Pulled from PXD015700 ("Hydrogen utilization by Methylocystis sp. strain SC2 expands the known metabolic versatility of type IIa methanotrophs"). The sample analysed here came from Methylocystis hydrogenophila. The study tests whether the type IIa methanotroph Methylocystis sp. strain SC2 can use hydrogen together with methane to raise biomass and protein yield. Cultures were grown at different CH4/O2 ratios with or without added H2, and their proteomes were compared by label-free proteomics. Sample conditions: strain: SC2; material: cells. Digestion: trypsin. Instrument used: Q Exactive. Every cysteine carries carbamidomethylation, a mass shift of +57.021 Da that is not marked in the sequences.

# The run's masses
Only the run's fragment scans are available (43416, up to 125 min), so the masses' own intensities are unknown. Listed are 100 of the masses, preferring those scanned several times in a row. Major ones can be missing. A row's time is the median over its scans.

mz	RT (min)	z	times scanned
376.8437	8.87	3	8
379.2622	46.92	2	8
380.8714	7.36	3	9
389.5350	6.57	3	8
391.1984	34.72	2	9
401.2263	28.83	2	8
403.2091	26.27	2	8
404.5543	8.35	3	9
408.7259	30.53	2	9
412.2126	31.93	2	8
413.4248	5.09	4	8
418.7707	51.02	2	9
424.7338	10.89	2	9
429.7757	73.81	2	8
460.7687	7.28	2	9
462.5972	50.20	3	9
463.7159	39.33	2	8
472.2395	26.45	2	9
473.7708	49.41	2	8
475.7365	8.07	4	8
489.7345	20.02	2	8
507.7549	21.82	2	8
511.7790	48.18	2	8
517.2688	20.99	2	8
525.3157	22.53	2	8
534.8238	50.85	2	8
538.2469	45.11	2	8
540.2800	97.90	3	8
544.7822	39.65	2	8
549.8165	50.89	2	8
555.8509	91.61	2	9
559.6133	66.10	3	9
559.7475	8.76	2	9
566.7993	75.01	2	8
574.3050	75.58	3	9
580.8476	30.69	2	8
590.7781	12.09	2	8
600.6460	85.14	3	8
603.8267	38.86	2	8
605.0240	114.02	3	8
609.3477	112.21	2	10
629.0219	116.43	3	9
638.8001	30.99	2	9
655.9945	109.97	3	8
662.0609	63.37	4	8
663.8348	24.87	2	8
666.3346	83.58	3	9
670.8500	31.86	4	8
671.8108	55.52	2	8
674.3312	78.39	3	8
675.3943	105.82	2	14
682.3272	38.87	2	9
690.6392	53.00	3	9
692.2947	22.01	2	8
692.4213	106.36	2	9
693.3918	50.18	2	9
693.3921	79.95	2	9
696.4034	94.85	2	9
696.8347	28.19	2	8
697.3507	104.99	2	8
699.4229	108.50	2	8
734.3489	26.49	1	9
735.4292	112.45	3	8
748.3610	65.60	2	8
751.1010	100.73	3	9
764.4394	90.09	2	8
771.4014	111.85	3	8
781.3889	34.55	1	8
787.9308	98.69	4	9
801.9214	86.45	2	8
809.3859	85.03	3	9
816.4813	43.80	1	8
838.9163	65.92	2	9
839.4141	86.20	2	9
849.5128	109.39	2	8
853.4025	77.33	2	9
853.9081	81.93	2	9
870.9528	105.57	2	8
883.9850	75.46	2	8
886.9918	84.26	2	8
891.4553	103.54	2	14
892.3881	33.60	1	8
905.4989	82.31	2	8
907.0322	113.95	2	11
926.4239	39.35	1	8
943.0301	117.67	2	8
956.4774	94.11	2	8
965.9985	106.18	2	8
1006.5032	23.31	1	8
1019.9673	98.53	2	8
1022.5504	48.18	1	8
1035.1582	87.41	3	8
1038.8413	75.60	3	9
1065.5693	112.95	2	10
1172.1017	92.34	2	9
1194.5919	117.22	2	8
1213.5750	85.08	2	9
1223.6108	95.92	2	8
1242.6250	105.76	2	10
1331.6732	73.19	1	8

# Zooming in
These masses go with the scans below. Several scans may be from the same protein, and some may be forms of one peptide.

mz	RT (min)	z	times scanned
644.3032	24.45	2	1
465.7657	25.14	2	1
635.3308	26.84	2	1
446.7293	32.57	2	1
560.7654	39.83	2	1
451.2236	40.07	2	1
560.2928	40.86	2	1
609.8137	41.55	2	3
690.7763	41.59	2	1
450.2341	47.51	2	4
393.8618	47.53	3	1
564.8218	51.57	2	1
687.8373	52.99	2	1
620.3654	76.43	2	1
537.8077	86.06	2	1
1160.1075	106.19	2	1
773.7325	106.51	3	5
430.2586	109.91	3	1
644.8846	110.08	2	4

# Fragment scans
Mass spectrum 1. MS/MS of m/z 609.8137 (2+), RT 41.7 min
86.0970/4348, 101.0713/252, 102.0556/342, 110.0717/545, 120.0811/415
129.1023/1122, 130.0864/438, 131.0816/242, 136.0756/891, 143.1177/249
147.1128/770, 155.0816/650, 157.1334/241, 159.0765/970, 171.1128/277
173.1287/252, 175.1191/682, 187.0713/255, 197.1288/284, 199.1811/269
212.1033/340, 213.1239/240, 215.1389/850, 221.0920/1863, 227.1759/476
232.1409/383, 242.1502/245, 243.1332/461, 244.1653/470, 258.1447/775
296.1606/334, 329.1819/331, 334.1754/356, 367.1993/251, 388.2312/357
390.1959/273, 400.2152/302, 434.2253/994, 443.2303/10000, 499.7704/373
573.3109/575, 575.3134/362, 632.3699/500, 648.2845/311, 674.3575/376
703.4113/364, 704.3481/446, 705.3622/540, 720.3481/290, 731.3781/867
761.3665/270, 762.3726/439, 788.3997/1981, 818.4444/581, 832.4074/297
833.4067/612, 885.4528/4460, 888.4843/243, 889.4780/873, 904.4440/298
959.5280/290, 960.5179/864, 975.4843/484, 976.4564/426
Peaks accounted for: {"imm L/I": 86.0970, "imm Q": 101.0713, "internal-GT-CO": 131.0816, "imm Y": 136.0756, "internal-GL-CO": 143.1177, "internal-PG": 155.0816, "internal-GT": 159.0765, "internal-GL": 171.1128, "y1": 175.1191, "internal-PGG": 212.1033, "b2": 221.0920, "y2": 232.1409, "b3": 334.1754, "y4": 388.2312, "y10-H2O^2": 434.2253, "y10^2": 443.2303, "y11^2": 499.7704, "y6": 573.3109, "y7": 674.3575, "y8": 731.3781, "y9": 788.3997, "y10": 885.4528}
Best hit: YGLPGGTGQGVGR, probability 99%
Source protein: Energy transducer TonB (EHO51_00510, A0A3G8M0C2, Methylocystis rosea)

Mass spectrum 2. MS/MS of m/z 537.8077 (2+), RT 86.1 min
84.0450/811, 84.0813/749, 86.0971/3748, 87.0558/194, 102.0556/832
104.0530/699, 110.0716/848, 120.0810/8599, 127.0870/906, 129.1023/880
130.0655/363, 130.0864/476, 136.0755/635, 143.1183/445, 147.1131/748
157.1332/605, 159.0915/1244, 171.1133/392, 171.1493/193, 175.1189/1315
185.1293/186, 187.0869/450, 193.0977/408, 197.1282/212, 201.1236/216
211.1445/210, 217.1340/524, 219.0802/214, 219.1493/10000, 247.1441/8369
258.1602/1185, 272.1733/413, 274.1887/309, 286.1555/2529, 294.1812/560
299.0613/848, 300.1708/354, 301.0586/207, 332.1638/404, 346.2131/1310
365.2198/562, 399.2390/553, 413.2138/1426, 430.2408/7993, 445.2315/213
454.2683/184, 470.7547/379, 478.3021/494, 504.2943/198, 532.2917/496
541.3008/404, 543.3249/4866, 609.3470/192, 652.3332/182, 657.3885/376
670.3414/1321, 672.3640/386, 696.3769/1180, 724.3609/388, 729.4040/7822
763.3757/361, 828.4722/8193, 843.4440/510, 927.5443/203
Peaks accounted for: {"imm L/I": 86.0971, "imm F": 120.0810, "imm W": 159.0915, "y1": 175.1189, "internal-LP": 211.1445, "a2": 219.1493, "b2": 247.1441, "internal-VW-CO": 258.1602, "internal-WL-CO": 272.1733, "internal-VW": 286.1555, "internal-WL": 300.1708, "b3": 346.2131, "internal-VWL": 399.2390, "y4-NH3": 413.2138, "y4": 430.2408, "a4": 504.2943, "b4": 532.2917, "y5": 543.3249, "y6": 729.4040, "y7": 828.4722, "y8": 927.5443}
Best hit: FVVWLPSAR, probability 99%
Source protein: histidine kinase (F7D13_11275, A0ABX6EII5, Methylocystis rosea)
Apparently also in the isolation window: KPLDSEPFSMLAFK (3+), giving y1 147.1131, y2 294.1812, y3 365.2198, b4 454.2683, y4 478.3021, b5 541.3008, y5 609.3470, b6 670.3414, y6 696.3769, y7 843.4440

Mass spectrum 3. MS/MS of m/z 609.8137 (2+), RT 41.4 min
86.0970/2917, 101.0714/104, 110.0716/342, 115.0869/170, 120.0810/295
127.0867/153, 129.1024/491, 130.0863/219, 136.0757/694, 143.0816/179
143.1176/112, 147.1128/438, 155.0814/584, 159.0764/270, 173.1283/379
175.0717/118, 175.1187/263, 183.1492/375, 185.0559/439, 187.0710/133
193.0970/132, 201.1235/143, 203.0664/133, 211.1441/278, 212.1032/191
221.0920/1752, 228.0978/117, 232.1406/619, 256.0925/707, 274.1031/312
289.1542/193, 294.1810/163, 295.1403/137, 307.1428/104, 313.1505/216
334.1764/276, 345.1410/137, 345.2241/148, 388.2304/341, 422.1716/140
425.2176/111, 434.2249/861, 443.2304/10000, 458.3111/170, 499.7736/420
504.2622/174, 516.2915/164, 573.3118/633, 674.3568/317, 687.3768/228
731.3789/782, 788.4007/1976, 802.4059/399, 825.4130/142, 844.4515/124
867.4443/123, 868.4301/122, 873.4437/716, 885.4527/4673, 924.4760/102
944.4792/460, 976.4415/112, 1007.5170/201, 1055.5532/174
Same precursor as scan 1 and at about the same time. The peaks in common include scan 1's y4, y6, y7, y8, y9, y10, y10^2 and y11^2.
Peaks accounted for: {"imm L/I": 86.0970, "imm Q": 101.0714, "internal-PG-CO": 127.0867, "imm Y": 136.0757, "internal-PG": 155.0814, "internal-GT": 159.0764, "y1": 175.1187, "internal-LP-CO": 183.1492, "a2": 193.0970, "internal-LP": 211.1441, "internal-PGG": 212.1032, "b2": 221.0920, "y2": 232.1406, "internal-PGGT": 313.1505, "b3": 334.1764, "y4": 388.2304, "y10-H2O^2": 434.2249, "y10^2": 443.2304, "y11^2": 499.7736, "y5": 516.2915, "y6": 573.3118, "y7": 674.3568, "y8": 731.3789, "y9": 788.4007, "y10-H2O": 867.4443, "y10-NH3": 868.4301, "y10": 885.4527, "y12": 1055.5532}
Best hit: YGLPGGTGQGVGR, probability 99%
Source protein: Energy transducer TonB (EHO51_00510, A0A3G8M0C2, Methylocystis rosea)

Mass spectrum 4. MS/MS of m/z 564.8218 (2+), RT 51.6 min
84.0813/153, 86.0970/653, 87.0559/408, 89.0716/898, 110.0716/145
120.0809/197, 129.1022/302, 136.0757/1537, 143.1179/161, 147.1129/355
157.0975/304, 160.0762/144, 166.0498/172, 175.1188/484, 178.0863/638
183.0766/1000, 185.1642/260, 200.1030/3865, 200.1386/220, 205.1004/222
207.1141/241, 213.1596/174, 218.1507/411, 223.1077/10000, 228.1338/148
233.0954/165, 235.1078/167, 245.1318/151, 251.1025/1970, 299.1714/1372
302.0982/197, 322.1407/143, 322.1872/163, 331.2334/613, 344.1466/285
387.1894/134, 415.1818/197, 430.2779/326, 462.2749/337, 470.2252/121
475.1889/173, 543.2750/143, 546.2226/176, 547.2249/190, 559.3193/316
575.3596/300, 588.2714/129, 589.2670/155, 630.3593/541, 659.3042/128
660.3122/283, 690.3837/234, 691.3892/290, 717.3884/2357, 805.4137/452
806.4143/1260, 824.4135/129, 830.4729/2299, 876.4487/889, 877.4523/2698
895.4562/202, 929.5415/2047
Peaks accounted for: {"imm L/I": 86.0970, "y1": 175.1188, "b2-NH3": 183.0766, "b2": 200.1030, "b3": 299.1714, "y4": 430.2779, "y5": 559.3193, "y6": 630.3593, "y7": 717.3884, "b9-NH3": 824.4135, "y8": 830.4729, "y9": 929.5415}
Best hit: AQVLSAEAALR, probability 99%
Source protein: Efflux RND transporter periplasmic adaptor subunit (EHO51_05610, A0A3G8M5U4, Methylocystis rosea)

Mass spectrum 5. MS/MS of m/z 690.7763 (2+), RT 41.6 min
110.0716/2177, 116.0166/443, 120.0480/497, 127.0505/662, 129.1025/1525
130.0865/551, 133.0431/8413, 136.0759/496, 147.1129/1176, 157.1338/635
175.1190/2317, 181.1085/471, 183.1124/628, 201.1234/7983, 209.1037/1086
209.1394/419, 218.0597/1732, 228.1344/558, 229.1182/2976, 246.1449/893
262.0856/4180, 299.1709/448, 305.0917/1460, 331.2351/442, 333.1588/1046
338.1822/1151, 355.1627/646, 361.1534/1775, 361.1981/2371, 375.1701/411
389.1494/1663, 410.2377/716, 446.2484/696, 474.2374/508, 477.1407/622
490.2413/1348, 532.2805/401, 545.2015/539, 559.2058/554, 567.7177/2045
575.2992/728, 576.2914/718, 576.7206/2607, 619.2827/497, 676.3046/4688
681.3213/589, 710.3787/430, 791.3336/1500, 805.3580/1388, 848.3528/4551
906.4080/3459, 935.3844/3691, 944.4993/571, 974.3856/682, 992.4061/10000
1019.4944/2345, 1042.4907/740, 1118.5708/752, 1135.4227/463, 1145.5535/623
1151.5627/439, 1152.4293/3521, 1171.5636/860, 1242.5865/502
Peaks accounted for: {"imm C(cam)": 133.0431, "y1": 175.1190, "a2": 201.1234, "internal-CG": 218.0597, "b2": 229.1182, "internal-CGS": 305.0917, "a3": 361.1534, "y2": 361.1981, "b3": 389.1494, "y3": 490.2413, "y10-H2O^2": 567.7177, "y10^2": 576.7206, "y4": 619.2827, "y5": 676.3046, "y6": 791.3336, "y7": 848.3528, "y8": 935.3844, "y9": 992.4061, "y10": 1152.4293}
Best hit: DLCGSGDGEEWR, probability 99%
Source protein: TIGR02301 family protein (F7D13_08860, A0ABX6EI70, Methylocystis rosea)

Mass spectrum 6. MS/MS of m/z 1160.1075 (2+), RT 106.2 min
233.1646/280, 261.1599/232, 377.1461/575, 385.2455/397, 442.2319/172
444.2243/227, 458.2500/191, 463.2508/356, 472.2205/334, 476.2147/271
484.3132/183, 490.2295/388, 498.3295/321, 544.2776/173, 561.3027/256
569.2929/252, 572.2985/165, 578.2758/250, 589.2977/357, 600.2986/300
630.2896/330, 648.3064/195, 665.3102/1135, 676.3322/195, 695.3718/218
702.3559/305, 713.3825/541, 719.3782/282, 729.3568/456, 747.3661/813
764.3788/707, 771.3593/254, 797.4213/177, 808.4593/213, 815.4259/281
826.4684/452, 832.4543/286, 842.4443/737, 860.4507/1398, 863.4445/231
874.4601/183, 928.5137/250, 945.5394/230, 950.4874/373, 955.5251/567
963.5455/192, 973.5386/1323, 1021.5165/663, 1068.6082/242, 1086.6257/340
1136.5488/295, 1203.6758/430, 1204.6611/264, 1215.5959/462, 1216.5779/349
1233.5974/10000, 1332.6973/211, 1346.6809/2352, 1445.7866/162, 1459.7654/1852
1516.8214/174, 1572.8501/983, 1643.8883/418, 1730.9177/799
Peaks accounted for: {"a2": 233.1646, "b2": 261.1599, "internal-FGGD": 377.1461, "internal-SALL": 385.2455, "y4": 463.2508, "b5-H2O": 472.2205, "b5": 490.2295, "a6": 561.3027, "internal-PDASVV": 569.2929, "y5": 578.2758, "b6": 589.2977, "y6": 665.3102, "b7": 676.3322, "b8-H2O": 729.3568, "b8": 747.3661, "y7": 764.3788, "a9": 832.4543, "b9-H2O": 842.4443, "b9": 860.4507, "y8": 863.4445, "a10": 945.5394, "y9": 950.4874, "b10-H2O": 955.5251, "b10": 973.5386, "y10": 1021.5165, "b11-H2O": 1068.6082, "b11": 1086.6257, "y11": 1136.5488, "y12-H2O": 1215.5959, "y12-NH3": 1216.5779, "y12": 1233.5974, "y13": 1346.6809, "y14": 1459.7654, "y15": 1572.8501, "y16": 1643.8883, "y17": 1730.9177}
Best hit: LFGGDVSALLIPDASVVSDQTSK, probability 99%
Source protein: Efflux RND transporter periplasmic adaptor subunit (EHO51_05610, A0A3G8M5U4, Methylocystis rosea)

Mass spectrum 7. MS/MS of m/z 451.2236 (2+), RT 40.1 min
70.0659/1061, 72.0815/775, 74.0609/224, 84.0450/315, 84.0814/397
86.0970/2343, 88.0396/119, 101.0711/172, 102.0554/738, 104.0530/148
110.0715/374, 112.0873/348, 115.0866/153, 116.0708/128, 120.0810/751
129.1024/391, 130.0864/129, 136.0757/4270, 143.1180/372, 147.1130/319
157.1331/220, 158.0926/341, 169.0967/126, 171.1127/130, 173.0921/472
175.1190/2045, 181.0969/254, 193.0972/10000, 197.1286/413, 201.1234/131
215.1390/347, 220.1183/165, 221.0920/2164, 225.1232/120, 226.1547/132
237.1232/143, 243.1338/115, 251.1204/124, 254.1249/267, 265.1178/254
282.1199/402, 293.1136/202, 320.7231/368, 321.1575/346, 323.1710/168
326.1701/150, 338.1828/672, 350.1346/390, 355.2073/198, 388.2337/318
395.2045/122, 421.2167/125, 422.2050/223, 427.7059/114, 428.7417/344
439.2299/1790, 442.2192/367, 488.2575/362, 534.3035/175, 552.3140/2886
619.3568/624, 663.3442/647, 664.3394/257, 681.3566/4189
Peaks accounted for: {"imm T": 74.0609, "imm E-H2O": 84.0450, "imm L/I": 86.0970, "imm E": 102.0554, "imm R-NH3": 112.0873, "imm Y": 136.0757, "y1-NH3": 158.0926, "y1": 175.1190, "a2": 193.0972, "internal-LT-H2O": 197.1286, "internal-LT": 215.1390, "b2": 221.0920, "internal-EL-H2O": 225.1232, "internal-TY-CO": 237.1232, "internal-EL": 243.1338, "internal-TY": 265.1178, "internal-YE": 293.1136, "y2-NH3": 321.1575, "y2": 338.1828, "b3": 350.1346, "y3-H2O": 421.2167, "y3-NH3": 422.2050, "y3": 439.2299, "precursor-H2O^2": 442.2192, "y4-H2O": 534.3035, "y4": 552.3140, "y5-H2O": 663.3442, "y5": 681.3566}
Best hit: GYELTYR, probability 99%
Source protein: TIGR02301 family protein (F7D13_08860, A0ABX6EI70, Methylocystis rosea)

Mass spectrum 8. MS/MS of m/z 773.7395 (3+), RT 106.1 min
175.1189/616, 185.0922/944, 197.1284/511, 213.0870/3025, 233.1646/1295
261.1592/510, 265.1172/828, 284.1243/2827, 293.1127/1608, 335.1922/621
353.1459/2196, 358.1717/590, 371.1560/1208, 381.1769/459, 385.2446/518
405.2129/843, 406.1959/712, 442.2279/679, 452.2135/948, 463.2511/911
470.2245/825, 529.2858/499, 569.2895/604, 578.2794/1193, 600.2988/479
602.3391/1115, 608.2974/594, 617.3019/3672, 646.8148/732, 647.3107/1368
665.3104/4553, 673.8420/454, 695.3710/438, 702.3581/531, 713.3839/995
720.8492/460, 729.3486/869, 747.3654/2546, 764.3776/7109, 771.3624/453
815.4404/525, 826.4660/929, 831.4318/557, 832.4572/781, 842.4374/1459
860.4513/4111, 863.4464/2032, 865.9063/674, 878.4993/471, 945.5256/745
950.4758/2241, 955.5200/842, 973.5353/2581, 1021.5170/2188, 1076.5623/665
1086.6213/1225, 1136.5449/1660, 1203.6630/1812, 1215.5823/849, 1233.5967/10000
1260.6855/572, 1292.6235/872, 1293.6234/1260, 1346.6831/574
Same neutral mass as scan 6, at another charge and at about the same time. Recurring here: scan 6's y6, y7, y8, y9, y10, y11, y12 and y13.
Peaks accounted for: {"internal-PD-CO": 185.0922, "internal-PD": 213.0870, "a2": 233.1646, "b2": 261.1592, "internal-PDA": 284.1243, "y3": 335.1922, "internal-PDAS": 371.1560, "internal-SALL": 385.2446, "y4": 463.2511, "internal-PDASV": 470.2245, "internal-PDASVV": 569.2895, "y5": 578.2794, "y12-H2O^2": 608.2974, "y12^2": 617.3019, "y6": 665.3104, "y13^2": 673.8420, "b8": 747.3654, "y7": 764.3776, "a9": 832.4572, "b9-H2O": 842.4374, "b9": 860.4513, "y8": 863.4464, "y9": 950.4758, "b10-H2O": 955.5200, "b10": 973.5353, "y10": 1021.5170, "b11": 1086.6213, "y11": 1136.5449, "y12-H2O": 1215.5823, "y12": 1233.5967, "y13": 1346.6831}
Best hit: LFGGDVSALLIPDASVVSDQTSK, probability 99%
Source protein: Efflux RND transporter periplasmic adaptor subunit (EHO51_05610, A0A3G8M5U4, Methylocystis rosea)

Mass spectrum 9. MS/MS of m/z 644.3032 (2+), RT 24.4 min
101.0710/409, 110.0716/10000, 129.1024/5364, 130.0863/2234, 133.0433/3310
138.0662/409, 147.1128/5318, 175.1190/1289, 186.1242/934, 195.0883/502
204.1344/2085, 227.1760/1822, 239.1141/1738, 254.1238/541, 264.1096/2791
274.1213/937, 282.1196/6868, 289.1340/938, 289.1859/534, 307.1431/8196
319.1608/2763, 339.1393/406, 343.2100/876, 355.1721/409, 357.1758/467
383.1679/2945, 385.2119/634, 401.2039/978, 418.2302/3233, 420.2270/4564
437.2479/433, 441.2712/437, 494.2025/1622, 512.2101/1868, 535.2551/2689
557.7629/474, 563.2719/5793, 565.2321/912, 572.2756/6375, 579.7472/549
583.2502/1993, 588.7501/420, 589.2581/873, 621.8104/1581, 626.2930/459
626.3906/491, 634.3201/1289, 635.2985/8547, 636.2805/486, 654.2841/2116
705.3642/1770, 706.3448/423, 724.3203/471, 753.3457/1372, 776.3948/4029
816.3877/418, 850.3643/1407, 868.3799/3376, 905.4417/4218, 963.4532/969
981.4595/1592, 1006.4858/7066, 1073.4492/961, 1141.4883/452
Peaks accounted for: {"imm H": 110.0716, "y1-H2O": 129.1024, "y1-NH3": 130.0863, "imm C(cam)": 133.0433, "y1": 147.1128, "internal-GH": 195.0883, "internal-HT": 239.1141, "a3": 254.1238, "b3-H2O": 264.1096, "internal-LC": 274.1213, "b3": 282.1196, "y2-H2O": 289.1340, "y2": 307.1431, "a4": 355.1721, "internal-AAVD": 357.1758, "b4": 383.1679, "y3": 420.2270, "b5-H2O": 494.2025, "b5": 512.2101, "y4": 535.2551, "y10-H2O^2": 563.2719, "b6-H2O": 565.2321, "y10^2": 572.2756, "b6": 583.2502, "a7": 626.2930, "y5": 634.3201, "precursor-H2O^2": 635.2985, "b7-H2O": 636.2805, "b7": 654.2841, "y6": 705.3642, "b8": 753.3457, "y7": 776.3948, "b9-H2O": 850.3643, "b9": 868.3799, "y8": 905.4417, "b10-H2O": 963.4532, "b10": 981.4595, "y9": 1006.4858, "b11": 1141.4883}
Best hit: SGHTEAAVDLCK, probability 99%
Source protein: 3,4-dihydroxy-2-butanone 4-phosphate synthase (ribB, A0A3G8M456, Methylocystis rosea)

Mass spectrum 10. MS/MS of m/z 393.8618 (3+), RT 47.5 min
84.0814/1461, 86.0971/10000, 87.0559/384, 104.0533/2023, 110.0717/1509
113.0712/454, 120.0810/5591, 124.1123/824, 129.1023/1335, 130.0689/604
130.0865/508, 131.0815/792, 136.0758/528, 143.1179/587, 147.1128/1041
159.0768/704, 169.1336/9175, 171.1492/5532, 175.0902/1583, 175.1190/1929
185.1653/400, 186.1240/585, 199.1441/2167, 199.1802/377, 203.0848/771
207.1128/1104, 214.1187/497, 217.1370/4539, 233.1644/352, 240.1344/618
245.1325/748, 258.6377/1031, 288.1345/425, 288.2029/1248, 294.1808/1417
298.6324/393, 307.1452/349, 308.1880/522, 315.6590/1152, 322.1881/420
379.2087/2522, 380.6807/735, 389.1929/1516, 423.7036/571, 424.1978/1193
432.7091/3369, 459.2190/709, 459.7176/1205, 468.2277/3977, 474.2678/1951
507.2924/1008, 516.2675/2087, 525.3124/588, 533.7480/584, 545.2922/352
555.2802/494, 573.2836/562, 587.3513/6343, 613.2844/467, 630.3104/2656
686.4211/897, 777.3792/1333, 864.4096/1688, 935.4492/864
Peaks accounted for: {"imm L/I": 86.0971, "imm N": 87.0559, "imm M": 104.0533, "imm H": 110.0717, "imm F": 120.0810, "internal-AS-CO": 131.0815, "internal-AS": 159.0768, "internal-MA-CO": 175.0902, "y1": 175.1190, "internal-MA": 203.0848, "a2": 217.1370, "b2": 245.1325, "y4^2": 258.6377, "y5-NH3^2": 307.1452, "y5^2": 315.6590, "y2": 322.1881, "y3": 379.2087, "y6-NH3^2": 380.6807, "y6^2": 389.1929, "y7-H2O^2": 423.7036, "y7-NH3^2": 424.1978, "y7^2": 432.7091, "y8-H2O^2": 459.2190, "y8-NH3^2": 459.7176, "y8^2": 468.2277, "y4": 516.2675, "y9^2": 533.7480, "y5-NH3": 613.2844, "y5": 630.3104, "y6": 777.3792, "y7": 864.4096, "y8": 935.4492}
Best hit: LMASFNHGFR, probability 99%
Source protein: TIGR02301 family protein (F7D13_08860, A0ABX6EI70, Methylocystis rosea)

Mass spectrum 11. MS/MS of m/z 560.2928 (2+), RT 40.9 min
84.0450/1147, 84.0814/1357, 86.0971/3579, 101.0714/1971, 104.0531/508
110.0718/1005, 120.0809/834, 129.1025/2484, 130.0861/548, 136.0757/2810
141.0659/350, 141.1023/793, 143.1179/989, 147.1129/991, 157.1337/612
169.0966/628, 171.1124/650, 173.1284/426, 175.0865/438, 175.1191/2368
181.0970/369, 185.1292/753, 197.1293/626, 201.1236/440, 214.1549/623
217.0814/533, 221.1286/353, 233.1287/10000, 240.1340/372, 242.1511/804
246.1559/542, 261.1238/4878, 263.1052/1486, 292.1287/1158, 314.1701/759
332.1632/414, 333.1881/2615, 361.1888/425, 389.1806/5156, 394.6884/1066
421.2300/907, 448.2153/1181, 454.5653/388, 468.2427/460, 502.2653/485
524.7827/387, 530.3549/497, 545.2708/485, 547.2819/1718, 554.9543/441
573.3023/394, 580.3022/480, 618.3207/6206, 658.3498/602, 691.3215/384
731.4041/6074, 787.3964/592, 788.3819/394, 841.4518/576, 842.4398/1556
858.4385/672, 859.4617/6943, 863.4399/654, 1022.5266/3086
Peaks accounted for: {"imm Q-NH3": 84.0450, "imm L/I": 86.0971, "imm Q": 101.0714, "imm Y": 136.0757, "internal-AV-CO": 143.1179, "internal-IA-CO": 157.1337, "internal-AV": 171.1124, "y1": 175.1191, "internal-IA": 185.1292, "internal-QI-CO": 214.1549, "a2": 233.1287, "internal-QI": 242.1511, "y2": 246.1559, "b2": 261.1238, "internal-YQ": 292.1287, "y3": 333.1881, "a3": 361.1888, "b3": 389.1806, "y8-H2O^2": 421.2300, "y4": 448.2153, "b4": 502.2653, "y5": 547.2819, "b5": 573.3023, "y6": 618.3207, "y7": 731.4041, "b7": 787.3964, "y8-H2O": 841.4518, "y8-NH3": 842.4398, "y8": 859.4617, "y9": 1022.5266}
Best hit: PYQIAVDSAR, probability 99%
Source protein: Efflux RND transporter periplasmic adaptor subunit (EHO51_05610, A0A3G8M5U4, Methylocystis rosea)

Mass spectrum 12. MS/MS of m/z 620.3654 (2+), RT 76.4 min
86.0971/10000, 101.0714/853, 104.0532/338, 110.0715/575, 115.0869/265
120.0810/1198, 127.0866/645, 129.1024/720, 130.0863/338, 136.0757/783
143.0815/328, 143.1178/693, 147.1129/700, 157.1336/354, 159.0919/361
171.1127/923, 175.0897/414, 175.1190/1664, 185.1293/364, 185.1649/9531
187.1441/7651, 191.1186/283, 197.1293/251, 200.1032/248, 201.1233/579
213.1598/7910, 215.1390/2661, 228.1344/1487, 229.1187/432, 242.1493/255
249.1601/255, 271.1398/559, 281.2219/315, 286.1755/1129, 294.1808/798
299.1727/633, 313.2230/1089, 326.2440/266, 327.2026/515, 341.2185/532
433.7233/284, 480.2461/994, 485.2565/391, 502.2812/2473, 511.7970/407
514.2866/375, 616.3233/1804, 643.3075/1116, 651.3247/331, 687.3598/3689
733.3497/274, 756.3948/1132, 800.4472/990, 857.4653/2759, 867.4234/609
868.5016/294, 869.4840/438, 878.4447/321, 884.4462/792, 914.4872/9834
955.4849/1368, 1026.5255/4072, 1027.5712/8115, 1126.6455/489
Peaks accounted for: {"imm L/I": 86.0971, "imm M": 104.0532, "internal-IG-CO": 143.1178, "internal-LA-CO": 157.1336, "internal-IG": 171.1127, "y1": 175.1190, "internal-LA": 185.1293, "a2": 185.1649, "b2": 213.1598, "internal-IGG": 228.1344, "internal-GLA": 242.1493, "internal-LAN": 299.1727, "b3": 326.2440, "internal-VIGG": 327.2026, "internal-IGGL": 341.2185, "y4-NH3": 485.2565, "y4": 502.2812, "y10^2": 514.2866, "y5": 616.3233, "y6": 687.3598, "y7": 800.4472, "y8": 857.4653, "y9": 914.4872, "y10": 1027.5712, "y11": 1126.6455}
Best hit: IVIGGLANPMVR, probability 99%
Source protein: Efflux RND transporter periplasmic adaptor subunit (EHO51_05610, A0A3G8M5U4, Methylocystis rosea)
Apparently also in the isolation window: TLAAQLYGEFK (2+), giving y1 147.1129, b2 215.1390, b3 286.1755, y2 294.1808, y4 480.2461, y5 643.3075, y6 756.3948, y7 884.4462, y8 955.4849, y9 1026.5255

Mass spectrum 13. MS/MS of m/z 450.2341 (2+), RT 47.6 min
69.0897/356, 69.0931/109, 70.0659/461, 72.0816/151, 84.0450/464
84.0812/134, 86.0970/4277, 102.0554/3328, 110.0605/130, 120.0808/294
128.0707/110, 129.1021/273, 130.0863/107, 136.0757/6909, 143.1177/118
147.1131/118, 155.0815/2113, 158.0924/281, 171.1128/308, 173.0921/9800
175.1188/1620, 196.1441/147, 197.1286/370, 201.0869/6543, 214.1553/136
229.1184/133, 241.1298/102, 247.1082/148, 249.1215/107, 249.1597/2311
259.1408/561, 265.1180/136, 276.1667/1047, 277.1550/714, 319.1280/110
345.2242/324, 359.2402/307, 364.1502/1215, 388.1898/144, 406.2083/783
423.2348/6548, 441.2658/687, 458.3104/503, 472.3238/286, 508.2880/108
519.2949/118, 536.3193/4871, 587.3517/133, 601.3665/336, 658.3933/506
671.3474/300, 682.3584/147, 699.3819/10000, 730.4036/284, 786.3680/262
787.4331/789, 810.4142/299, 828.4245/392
Peaks accounted for: {"imm E-H2O": 84.0450, "imm L/I": 86.0970, "imm E": 102.0554, "imm F": 120.0808, "imm Y": 136.0757, "y1-NH3": 158.0924, "a2": 173.0921, "y1": 175.1188, "b2": 201.0869, "internal-FT": 249.1215, "internal-YL-CO": 249.1597, "y2-NH3": 259.1408, "y2": 276.1667, "internal-YL": 277.1550, "b3": 364.1502, "y3-NH3": 406.2083, "y3": 423.2348, "y4-NH3": 519.2949, "y4": 536.3193, "y5-NH3": 682.3584, "y5": 699.3819, "y6-H2O": 810.4142, "y6": 828.4245}
Best hit: AEYLFTR, probability 99%
Source protein: Porin family protein (EHO51_09465, A0A3G8M6X3, Methylocystis rosea)

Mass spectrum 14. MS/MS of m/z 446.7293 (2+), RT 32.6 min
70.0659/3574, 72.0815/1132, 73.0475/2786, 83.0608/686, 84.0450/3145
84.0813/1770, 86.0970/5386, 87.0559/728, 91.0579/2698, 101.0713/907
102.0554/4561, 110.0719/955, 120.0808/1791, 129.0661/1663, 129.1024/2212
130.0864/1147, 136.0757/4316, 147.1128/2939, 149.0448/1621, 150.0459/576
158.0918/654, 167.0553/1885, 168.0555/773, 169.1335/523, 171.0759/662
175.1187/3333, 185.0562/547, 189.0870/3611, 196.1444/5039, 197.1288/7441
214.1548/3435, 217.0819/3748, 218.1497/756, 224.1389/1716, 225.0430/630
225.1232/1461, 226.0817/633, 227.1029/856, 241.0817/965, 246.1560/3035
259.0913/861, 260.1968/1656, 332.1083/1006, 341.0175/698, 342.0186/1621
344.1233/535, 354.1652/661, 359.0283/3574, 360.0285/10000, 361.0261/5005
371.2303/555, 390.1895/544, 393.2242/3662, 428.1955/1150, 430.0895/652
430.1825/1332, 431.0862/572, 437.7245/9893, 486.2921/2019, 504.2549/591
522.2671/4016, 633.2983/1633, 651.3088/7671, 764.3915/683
Peaks accounted for: {"imm E-H2O": 84.0450, "imm L/I": 86.0970, "a1": 101.0713, "imm E": 102.0554, "imm F": 120.0808, "y1-NH3": 158.0918, "y1": 175.1187, "a2": 214.1548, "b2-H2O": 224.1389, "b2-NH3": 225.1232, "y2": 246.1560, "b3-NH3": 354.1652, "y3": 393.2242, "precursor-H2O^2": 437.7245, "y4-H2O": 504.2549, "y4": 522.2671, "y5-H2O": 633.2983, "y5": 651.3088, "y6": 764.3915}
Best hit: QIEEFAR, probability 99%
Source protein: 3,4-dihydroxy-2-butanone 4-phosphate synthase (ribB, A0A3G8M456, Methylocystis rosea)

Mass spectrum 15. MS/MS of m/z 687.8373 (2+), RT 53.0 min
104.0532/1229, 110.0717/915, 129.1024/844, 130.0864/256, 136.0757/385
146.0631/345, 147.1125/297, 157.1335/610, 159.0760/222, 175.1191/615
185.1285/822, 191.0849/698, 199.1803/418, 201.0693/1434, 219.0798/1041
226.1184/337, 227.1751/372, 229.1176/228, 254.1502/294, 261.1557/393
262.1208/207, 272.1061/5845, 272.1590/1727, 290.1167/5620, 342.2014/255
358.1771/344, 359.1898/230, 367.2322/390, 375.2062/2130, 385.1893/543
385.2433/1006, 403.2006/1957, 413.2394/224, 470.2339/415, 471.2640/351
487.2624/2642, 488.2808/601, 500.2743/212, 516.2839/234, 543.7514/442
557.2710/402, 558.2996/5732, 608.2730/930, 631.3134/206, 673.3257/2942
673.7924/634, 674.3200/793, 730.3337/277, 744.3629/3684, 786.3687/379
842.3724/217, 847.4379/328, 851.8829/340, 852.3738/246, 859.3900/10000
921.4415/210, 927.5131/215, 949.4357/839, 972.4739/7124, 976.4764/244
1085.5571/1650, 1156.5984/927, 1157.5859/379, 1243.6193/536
Peaks accounted for: {"imm M": 104.0532, "internal-AL-CO": 157.1335, "internal-SA": 159.0760, "y1": 175.1191, "internal-AL": 185.1285, "a2": 191.0849, "internal-LL-CO": 199.1803, "b2-H2O": 201.0693, "b2": 219.0798, "internal-LL": 227.1751, "internal-LD": 229.1176, "internal-SAL-H2O": 254.1502, "a3": 262.1208, "b3-H2O": 272.1061, "internal-SAL": 272.1590, "b3": 290.1167, "internal-LLD": 342.2014, "a4": 375.2062, "b4-H2O": 385.1893, "internal-SALL": 385.2433, "b4": 403.2006, "internal-ALLD": 413.2394, "y5-NH3": 470.2339, "y5": 487.2624, "b5": 516.2839, "y6": 558.2996, "b6": 631.3134, "y7": 673.3257, "y8": 744.3629, "y9": 859.3900, "y10": 972.4739, "y11": 1085.5571, "y12": 1156.5984, "y13": 1243.6193}
Best hit: MSALLDADAPSGAR, probability 99%
Source protein: TIGR02301 family protein (F7D13_08860, A0ABX6EI70, Methylocystis rosea)
Apparently also in the isolation window: TREGNDLYHEMIEGGVNK (3+), giving y1 147.1125, y2 261.1557, b7 786.3687, y8 847.4379, b8 949.4357, y9 976.4764

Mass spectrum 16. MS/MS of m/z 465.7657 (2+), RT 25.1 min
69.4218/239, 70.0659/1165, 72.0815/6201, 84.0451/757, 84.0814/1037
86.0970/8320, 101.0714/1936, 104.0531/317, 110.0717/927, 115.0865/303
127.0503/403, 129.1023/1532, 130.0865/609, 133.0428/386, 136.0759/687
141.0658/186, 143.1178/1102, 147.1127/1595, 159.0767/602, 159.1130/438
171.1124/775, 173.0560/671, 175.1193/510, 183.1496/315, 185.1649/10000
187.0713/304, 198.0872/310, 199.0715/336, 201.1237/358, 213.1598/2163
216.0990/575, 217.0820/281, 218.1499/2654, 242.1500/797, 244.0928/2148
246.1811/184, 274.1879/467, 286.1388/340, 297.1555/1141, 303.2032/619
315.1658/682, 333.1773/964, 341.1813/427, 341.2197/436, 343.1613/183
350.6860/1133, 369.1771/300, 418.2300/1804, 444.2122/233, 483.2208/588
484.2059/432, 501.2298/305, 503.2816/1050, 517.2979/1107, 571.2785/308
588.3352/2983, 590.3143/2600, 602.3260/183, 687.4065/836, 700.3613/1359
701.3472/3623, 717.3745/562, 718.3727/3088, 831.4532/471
Peaks accounted for: {"imm V": 72.0815, "imm Q-NH3": 84.0451, "imm K-NH3": 84.0814, "imm L/I": 86.0970, "imm Q": 101.0714, "y1-H2O": 129.1023, "y1-NH3": 130.0865, "internal-GL-CO": 143.1178, "y1": 147.1127, "internal-DA-CO": 159.0767, "internal-GL": 171.1124, "a2": 185.1649, "internal-DA": 187.0713, "internal-QS-H2O": 198.0872, "y2-NH3": 201.1237, "b2": 213.1598, "internal-QS": 216.0990, "y2": 218.1499, "internal-IQ": 242.1500, "internal-GLD": 286.1388, "y3-H2O": 315.1658, "y3": 333.1773, "b3": 341.2197, "y7-H2O^2": 350.6860, "y5": 503.2816, "y6": 590.3143, "y7-H2O": 700.3613, "y7-NH3": 701.3472, "y7": 718.3727, "y8": 831.4532}
Best hit: VIQSGLDAK, probability 99%
Source protein: Efflux RND transporter periplasmic adaptor subunit (EHO51_05610, A0A3G8M5U4, Methylocystis rosea)
Apparently also in the isolation window: GDAVAVDGVK (2+), giving b2 173.0560, b3 244.0928, y2 246.1811, y3 303.2032, b4 343.1613, y4 418.2300, y5 517.2979, y6 588.3352, y7 687.4065

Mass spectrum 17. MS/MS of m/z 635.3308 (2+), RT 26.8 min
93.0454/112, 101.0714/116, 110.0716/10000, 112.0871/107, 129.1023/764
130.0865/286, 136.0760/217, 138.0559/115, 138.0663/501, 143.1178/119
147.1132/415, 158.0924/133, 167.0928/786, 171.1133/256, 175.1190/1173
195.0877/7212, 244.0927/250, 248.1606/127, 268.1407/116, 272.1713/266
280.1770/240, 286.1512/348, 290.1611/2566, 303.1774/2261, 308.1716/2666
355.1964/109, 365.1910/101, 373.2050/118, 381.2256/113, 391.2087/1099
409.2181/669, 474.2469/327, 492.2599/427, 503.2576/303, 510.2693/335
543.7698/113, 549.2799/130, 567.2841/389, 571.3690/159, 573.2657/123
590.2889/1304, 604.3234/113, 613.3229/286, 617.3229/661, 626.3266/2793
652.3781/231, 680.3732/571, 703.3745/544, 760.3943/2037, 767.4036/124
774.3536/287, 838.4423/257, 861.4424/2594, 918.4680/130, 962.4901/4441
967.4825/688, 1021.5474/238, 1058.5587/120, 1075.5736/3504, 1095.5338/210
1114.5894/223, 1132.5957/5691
Peaks accounted for: {"imm Q": 101.0714, "imm H": 110.0716, "imm R-NH3": 112.0871, "internal-GL-CO": 143.1178, "y1-NH3": 158.0924, "a2": 167.0928, "internal-GL": 171.1133, "y1": 175.1190, "b2": 195.0877, "a3": 280.1770, "y2-NH3": 286.1512, "b3-H2O": 290.1611, "y2": 303.1774, "b3": 308.1716, "internal-GLTT": 373.2050, "a4": 381.2256, "b4-H2O": 391.2087, "b4": 409.2181, "b5-H2O": 492.2599, "y4": 503.2576, "b5": 510.2693, "b6-H2O": 549.2799, "b6": 567.2841, "y5-NH3": 573.2657, "y5": 590.2889, "precursor-H2O^2": 626.3266, "a7": 652.3781, "b7": 680.3732, "y6": 703.3745, "y7": 760.3943, "b8": 767.4036, "b9": 838.4423, "y8": 861.4424, "y9": 962.4901, "b10": 967.4825, "y10": 1075.5736, "b11": 1095.5338, "y11-H2O": 1114.5894, "y11": 1132.5957}
Best hit: HGLTTGISAEQR, probability 99%
Source protein: 3,4-dihydroxy-2-butanone 4-phosphate synthase (ribB, A0A3G8M456, Methylocystis rosea)

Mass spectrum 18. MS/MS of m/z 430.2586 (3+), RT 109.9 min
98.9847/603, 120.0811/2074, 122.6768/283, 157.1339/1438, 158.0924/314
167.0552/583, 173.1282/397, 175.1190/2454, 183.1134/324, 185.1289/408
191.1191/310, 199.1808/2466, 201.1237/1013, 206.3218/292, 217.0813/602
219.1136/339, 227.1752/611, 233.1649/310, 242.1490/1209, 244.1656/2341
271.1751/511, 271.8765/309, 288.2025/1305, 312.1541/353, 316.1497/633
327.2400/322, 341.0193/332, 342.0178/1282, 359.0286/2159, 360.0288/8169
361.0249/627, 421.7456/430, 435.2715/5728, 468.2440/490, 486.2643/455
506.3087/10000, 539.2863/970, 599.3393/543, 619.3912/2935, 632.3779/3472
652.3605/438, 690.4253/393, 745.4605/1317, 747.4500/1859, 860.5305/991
Peaks accounted for: {"imm F": 120.0811, "internal-AL-CO": 157.1339, "y1-NH3": 158.0924, "a2": 173.1282, "y1": 175.1190, "b2-H2O": 183.1134, "internal-AL": 185.1289, "internal-AF-CO": 191.1191, "b2": 201.1237, "internal-SE": 217.0813, "internal-AF": 219.1136, "internal-LGA": 242.1490, "y2-NH3": 271.1751, "y2": 288.2025, "b3-H2O": 312.1541, "internal-SEV": 316.1497, "y3": 435.2715, "y4": 506.3087, "b6": 599.3393, "y5": 619.3912, "b7-H2O": 652.3605, "y6": 690.4253, "y7": 747.4500, "y8": 860.5305}
Best hit: LSEVLGALAFLR, probability 75%; alternatively LSEVIGALAFLR, probability 20%
The I/L forms fit the peaks equally well.
Source protein: TIGR02301 family protein (F7D13_08860, A0ABX6EI70, Methylocystis rosea)

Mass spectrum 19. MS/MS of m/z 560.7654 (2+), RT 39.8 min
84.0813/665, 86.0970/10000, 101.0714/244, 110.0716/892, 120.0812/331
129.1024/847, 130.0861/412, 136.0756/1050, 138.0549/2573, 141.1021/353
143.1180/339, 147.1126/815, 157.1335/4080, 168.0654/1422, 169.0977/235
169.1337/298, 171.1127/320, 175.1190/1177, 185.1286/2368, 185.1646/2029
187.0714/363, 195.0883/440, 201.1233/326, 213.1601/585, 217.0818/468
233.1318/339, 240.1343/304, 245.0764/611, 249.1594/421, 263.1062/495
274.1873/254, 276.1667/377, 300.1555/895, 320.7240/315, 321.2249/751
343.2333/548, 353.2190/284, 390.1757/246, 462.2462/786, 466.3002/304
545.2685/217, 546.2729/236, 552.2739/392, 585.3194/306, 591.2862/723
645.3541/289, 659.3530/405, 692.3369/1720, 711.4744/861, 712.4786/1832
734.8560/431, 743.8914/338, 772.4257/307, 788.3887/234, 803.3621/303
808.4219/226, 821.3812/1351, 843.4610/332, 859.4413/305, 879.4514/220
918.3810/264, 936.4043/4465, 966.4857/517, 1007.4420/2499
Peaks accounted for: {"imm L/I": 86.0970, "a2": 157.1335, "y1": 175.1190, "b2": 185.1286, "internal-AD": 187.0714, "internal-DE-CO": 217.0818, "internal-DE": 245.0764, "y2": 276.1667, "b3": 300.1555, "y3": 462.2462, "y4": 591.2862, "y5": 692.3369, "y6-H2O": 803.3621, "y6": 821.3812, "y7": 936.4043, "y8": 1007.4420}
Best hit: LADETEWTR, probability 99%
Source protein: Efflux RND transporter periplasmic adaptor subunit (EHO51_05610, A0A3G8M5U4, Methylocystis rosea)

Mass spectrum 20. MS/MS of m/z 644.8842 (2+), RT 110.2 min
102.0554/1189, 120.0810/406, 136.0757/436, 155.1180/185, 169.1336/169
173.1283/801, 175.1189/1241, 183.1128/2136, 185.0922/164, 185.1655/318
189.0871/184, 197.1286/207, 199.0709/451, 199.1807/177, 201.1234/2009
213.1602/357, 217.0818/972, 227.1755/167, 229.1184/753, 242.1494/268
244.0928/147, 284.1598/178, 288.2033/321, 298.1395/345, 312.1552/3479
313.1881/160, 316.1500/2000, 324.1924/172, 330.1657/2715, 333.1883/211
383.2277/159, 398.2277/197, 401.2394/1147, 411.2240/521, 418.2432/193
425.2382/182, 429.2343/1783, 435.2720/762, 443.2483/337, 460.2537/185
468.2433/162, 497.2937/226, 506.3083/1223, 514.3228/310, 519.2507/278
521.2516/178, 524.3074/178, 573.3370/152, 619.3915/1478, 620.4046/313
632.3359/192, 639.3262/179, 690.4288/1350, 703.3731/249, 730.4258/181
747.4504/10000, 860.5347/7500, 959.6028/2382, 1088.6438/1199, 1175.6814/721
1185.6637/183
Peaks accounted for: {"imm E": 102.0554, "imm F": 120.0810, "a2": 173.1283, "y1": 175.1189, "b2-H2O": 183.1128, "internal-VL-CO": 185.1655, "internal-SE-CO": 189.0871, "internal-SE-H2O": 199.0709, "b2": 201.1234, "internal-VL": 213.1602, "internal-SE": 217.0818, "internal-EV": 229.1184, "internal-LGA": 242.1494, "y2": 288.2033, "internal-SEV-H2O": 298.1395, "b3-H2O": 312.1552, "internal-GALA": 313.1881, "internal-SEV": 316.1500, "b3": 330.1657, "a4": 401.2394, "b4-H2O": 411.2240, "y3-NH3": 418.2432, "b4": 429.2343, "y3": 435.2720, "y4": 506.3083, "b5-H2O": 524.3074, "y5": 619.3915, "y6": 690.4288, "y7-NH3": 730.4258, "y7": 747.4504, "y8": 860.5347, "y9": 959.6028, "y10": 1088.6438, "y11": 1175.6814}
Best hit: LSEVLGALAFLR, probability 75%; alternatively LSEVIGALAFLR, probability 20%
The I/L forms fit the peaks equally well.
Source protein: TIGR02301 family protein (F7D13_08860, A0ABX6EI70, Methylocystis rosea)

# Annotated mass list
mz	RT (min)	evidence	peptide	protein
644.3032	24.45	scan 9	SGHTEAAVDLCK	ribB
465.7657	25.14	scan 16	VIQSGLDAK	Efflux RND transporter periplasmic adaptor subunit (A0A3G8M5U4)
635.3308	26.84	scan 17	HGLTTGISAEQR	ribB
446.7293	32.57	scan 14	QIEEFAR	ribB
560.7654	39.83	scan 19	LADETEWTR	Efflux RND transporter periplasmic adaptor subunit (A0A3G8M5U4)
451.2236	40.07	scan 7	GYELTYR	TIGR02301 family protein (A0ABX6EI70)
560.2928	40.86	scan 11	PYQIAVDSAR	Efflux RND transporter periplasmic adaptor subunit (A0A3G8M5U4)
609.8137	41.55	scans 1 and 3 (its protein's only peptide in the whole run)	YGLPGGTGQGVGR	Energy transducer TonB (A0A3G8M0C2) (rests on one peptide)
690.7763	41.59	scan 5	DLCGSGDGEEWR	TIGR02301 family protein (A0ABX6EI70)
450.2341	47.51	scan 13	AEYLFTR	Porin family protein (A0A3G8M6X3)
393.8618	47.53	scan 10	LMASFNHGFR	TIGR02301 family protein (A0ABX6EI70)
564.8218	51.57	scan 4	AQVLSAEAALR	Efflux RND transporter periplasmic adaptor subunit (A0A3G8M5U4)
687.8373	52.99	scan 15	MSALLDADAPSGAR	TIGR02301 family protein (A0ABX6EI70)
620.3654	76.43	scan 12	IVIGGLANPMVR	Efflux RND transporter periplasmic adaptor subunit (A0A3G8M5U4)
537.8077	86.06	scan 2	FVVWLPSAR	histidine kinase (A0ABX6EII5)
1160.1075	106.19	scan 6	LFGGDVSALLIPDASVVSDQTSK	Efflux RND transporter periplasmic adaptor subunit (A0A3G8M5U4)
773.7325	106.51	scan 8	LFGGDVSALLIPDASVVSDQTSK	Efflux RND transporter periplasmic adaptor subunit (A0A3G8M5U4)
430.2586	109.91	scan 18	LSEVLGALAFLR (I or L uncertain)	TIGR02301 family protein (A0ABX6EI70)
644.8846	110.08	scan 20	LSEVLGALAFLR (I or L uncertain)	TIGR02301 family protein (A0ABX6EI70)

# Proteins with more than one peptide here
- Scans 4, 6, 8, 11, 12, 16 and 19: 6 peptides of Efflux RND transporter periplasmic adaptor subunit (EHO51_05610, A0A3G8M5U4, Methylocystis rosea). These scans cover residues 106-115, 161-171, 256-264, 305-327, 354-362 and 365-376 of its 398 residues.
- Scans 5, 7, 10, 15, 18 and 20: 5 peptides of TIGR02301 family protein (F7D13_08860, A0ABX6EI70, Methylocystis rosea). These scans cover residues 108-131, 134-147 and 151-167 of its 198 residues.
- Scans 9, 14 and 17: 3 peptides of 3,4-dihydroxy-2-butanone 4-phosphate synthase (ribB, A0A3G8M456, Methylocystis rosea). These scans cover residues 92-103, 140-151 and 176-182 of its 361 residues.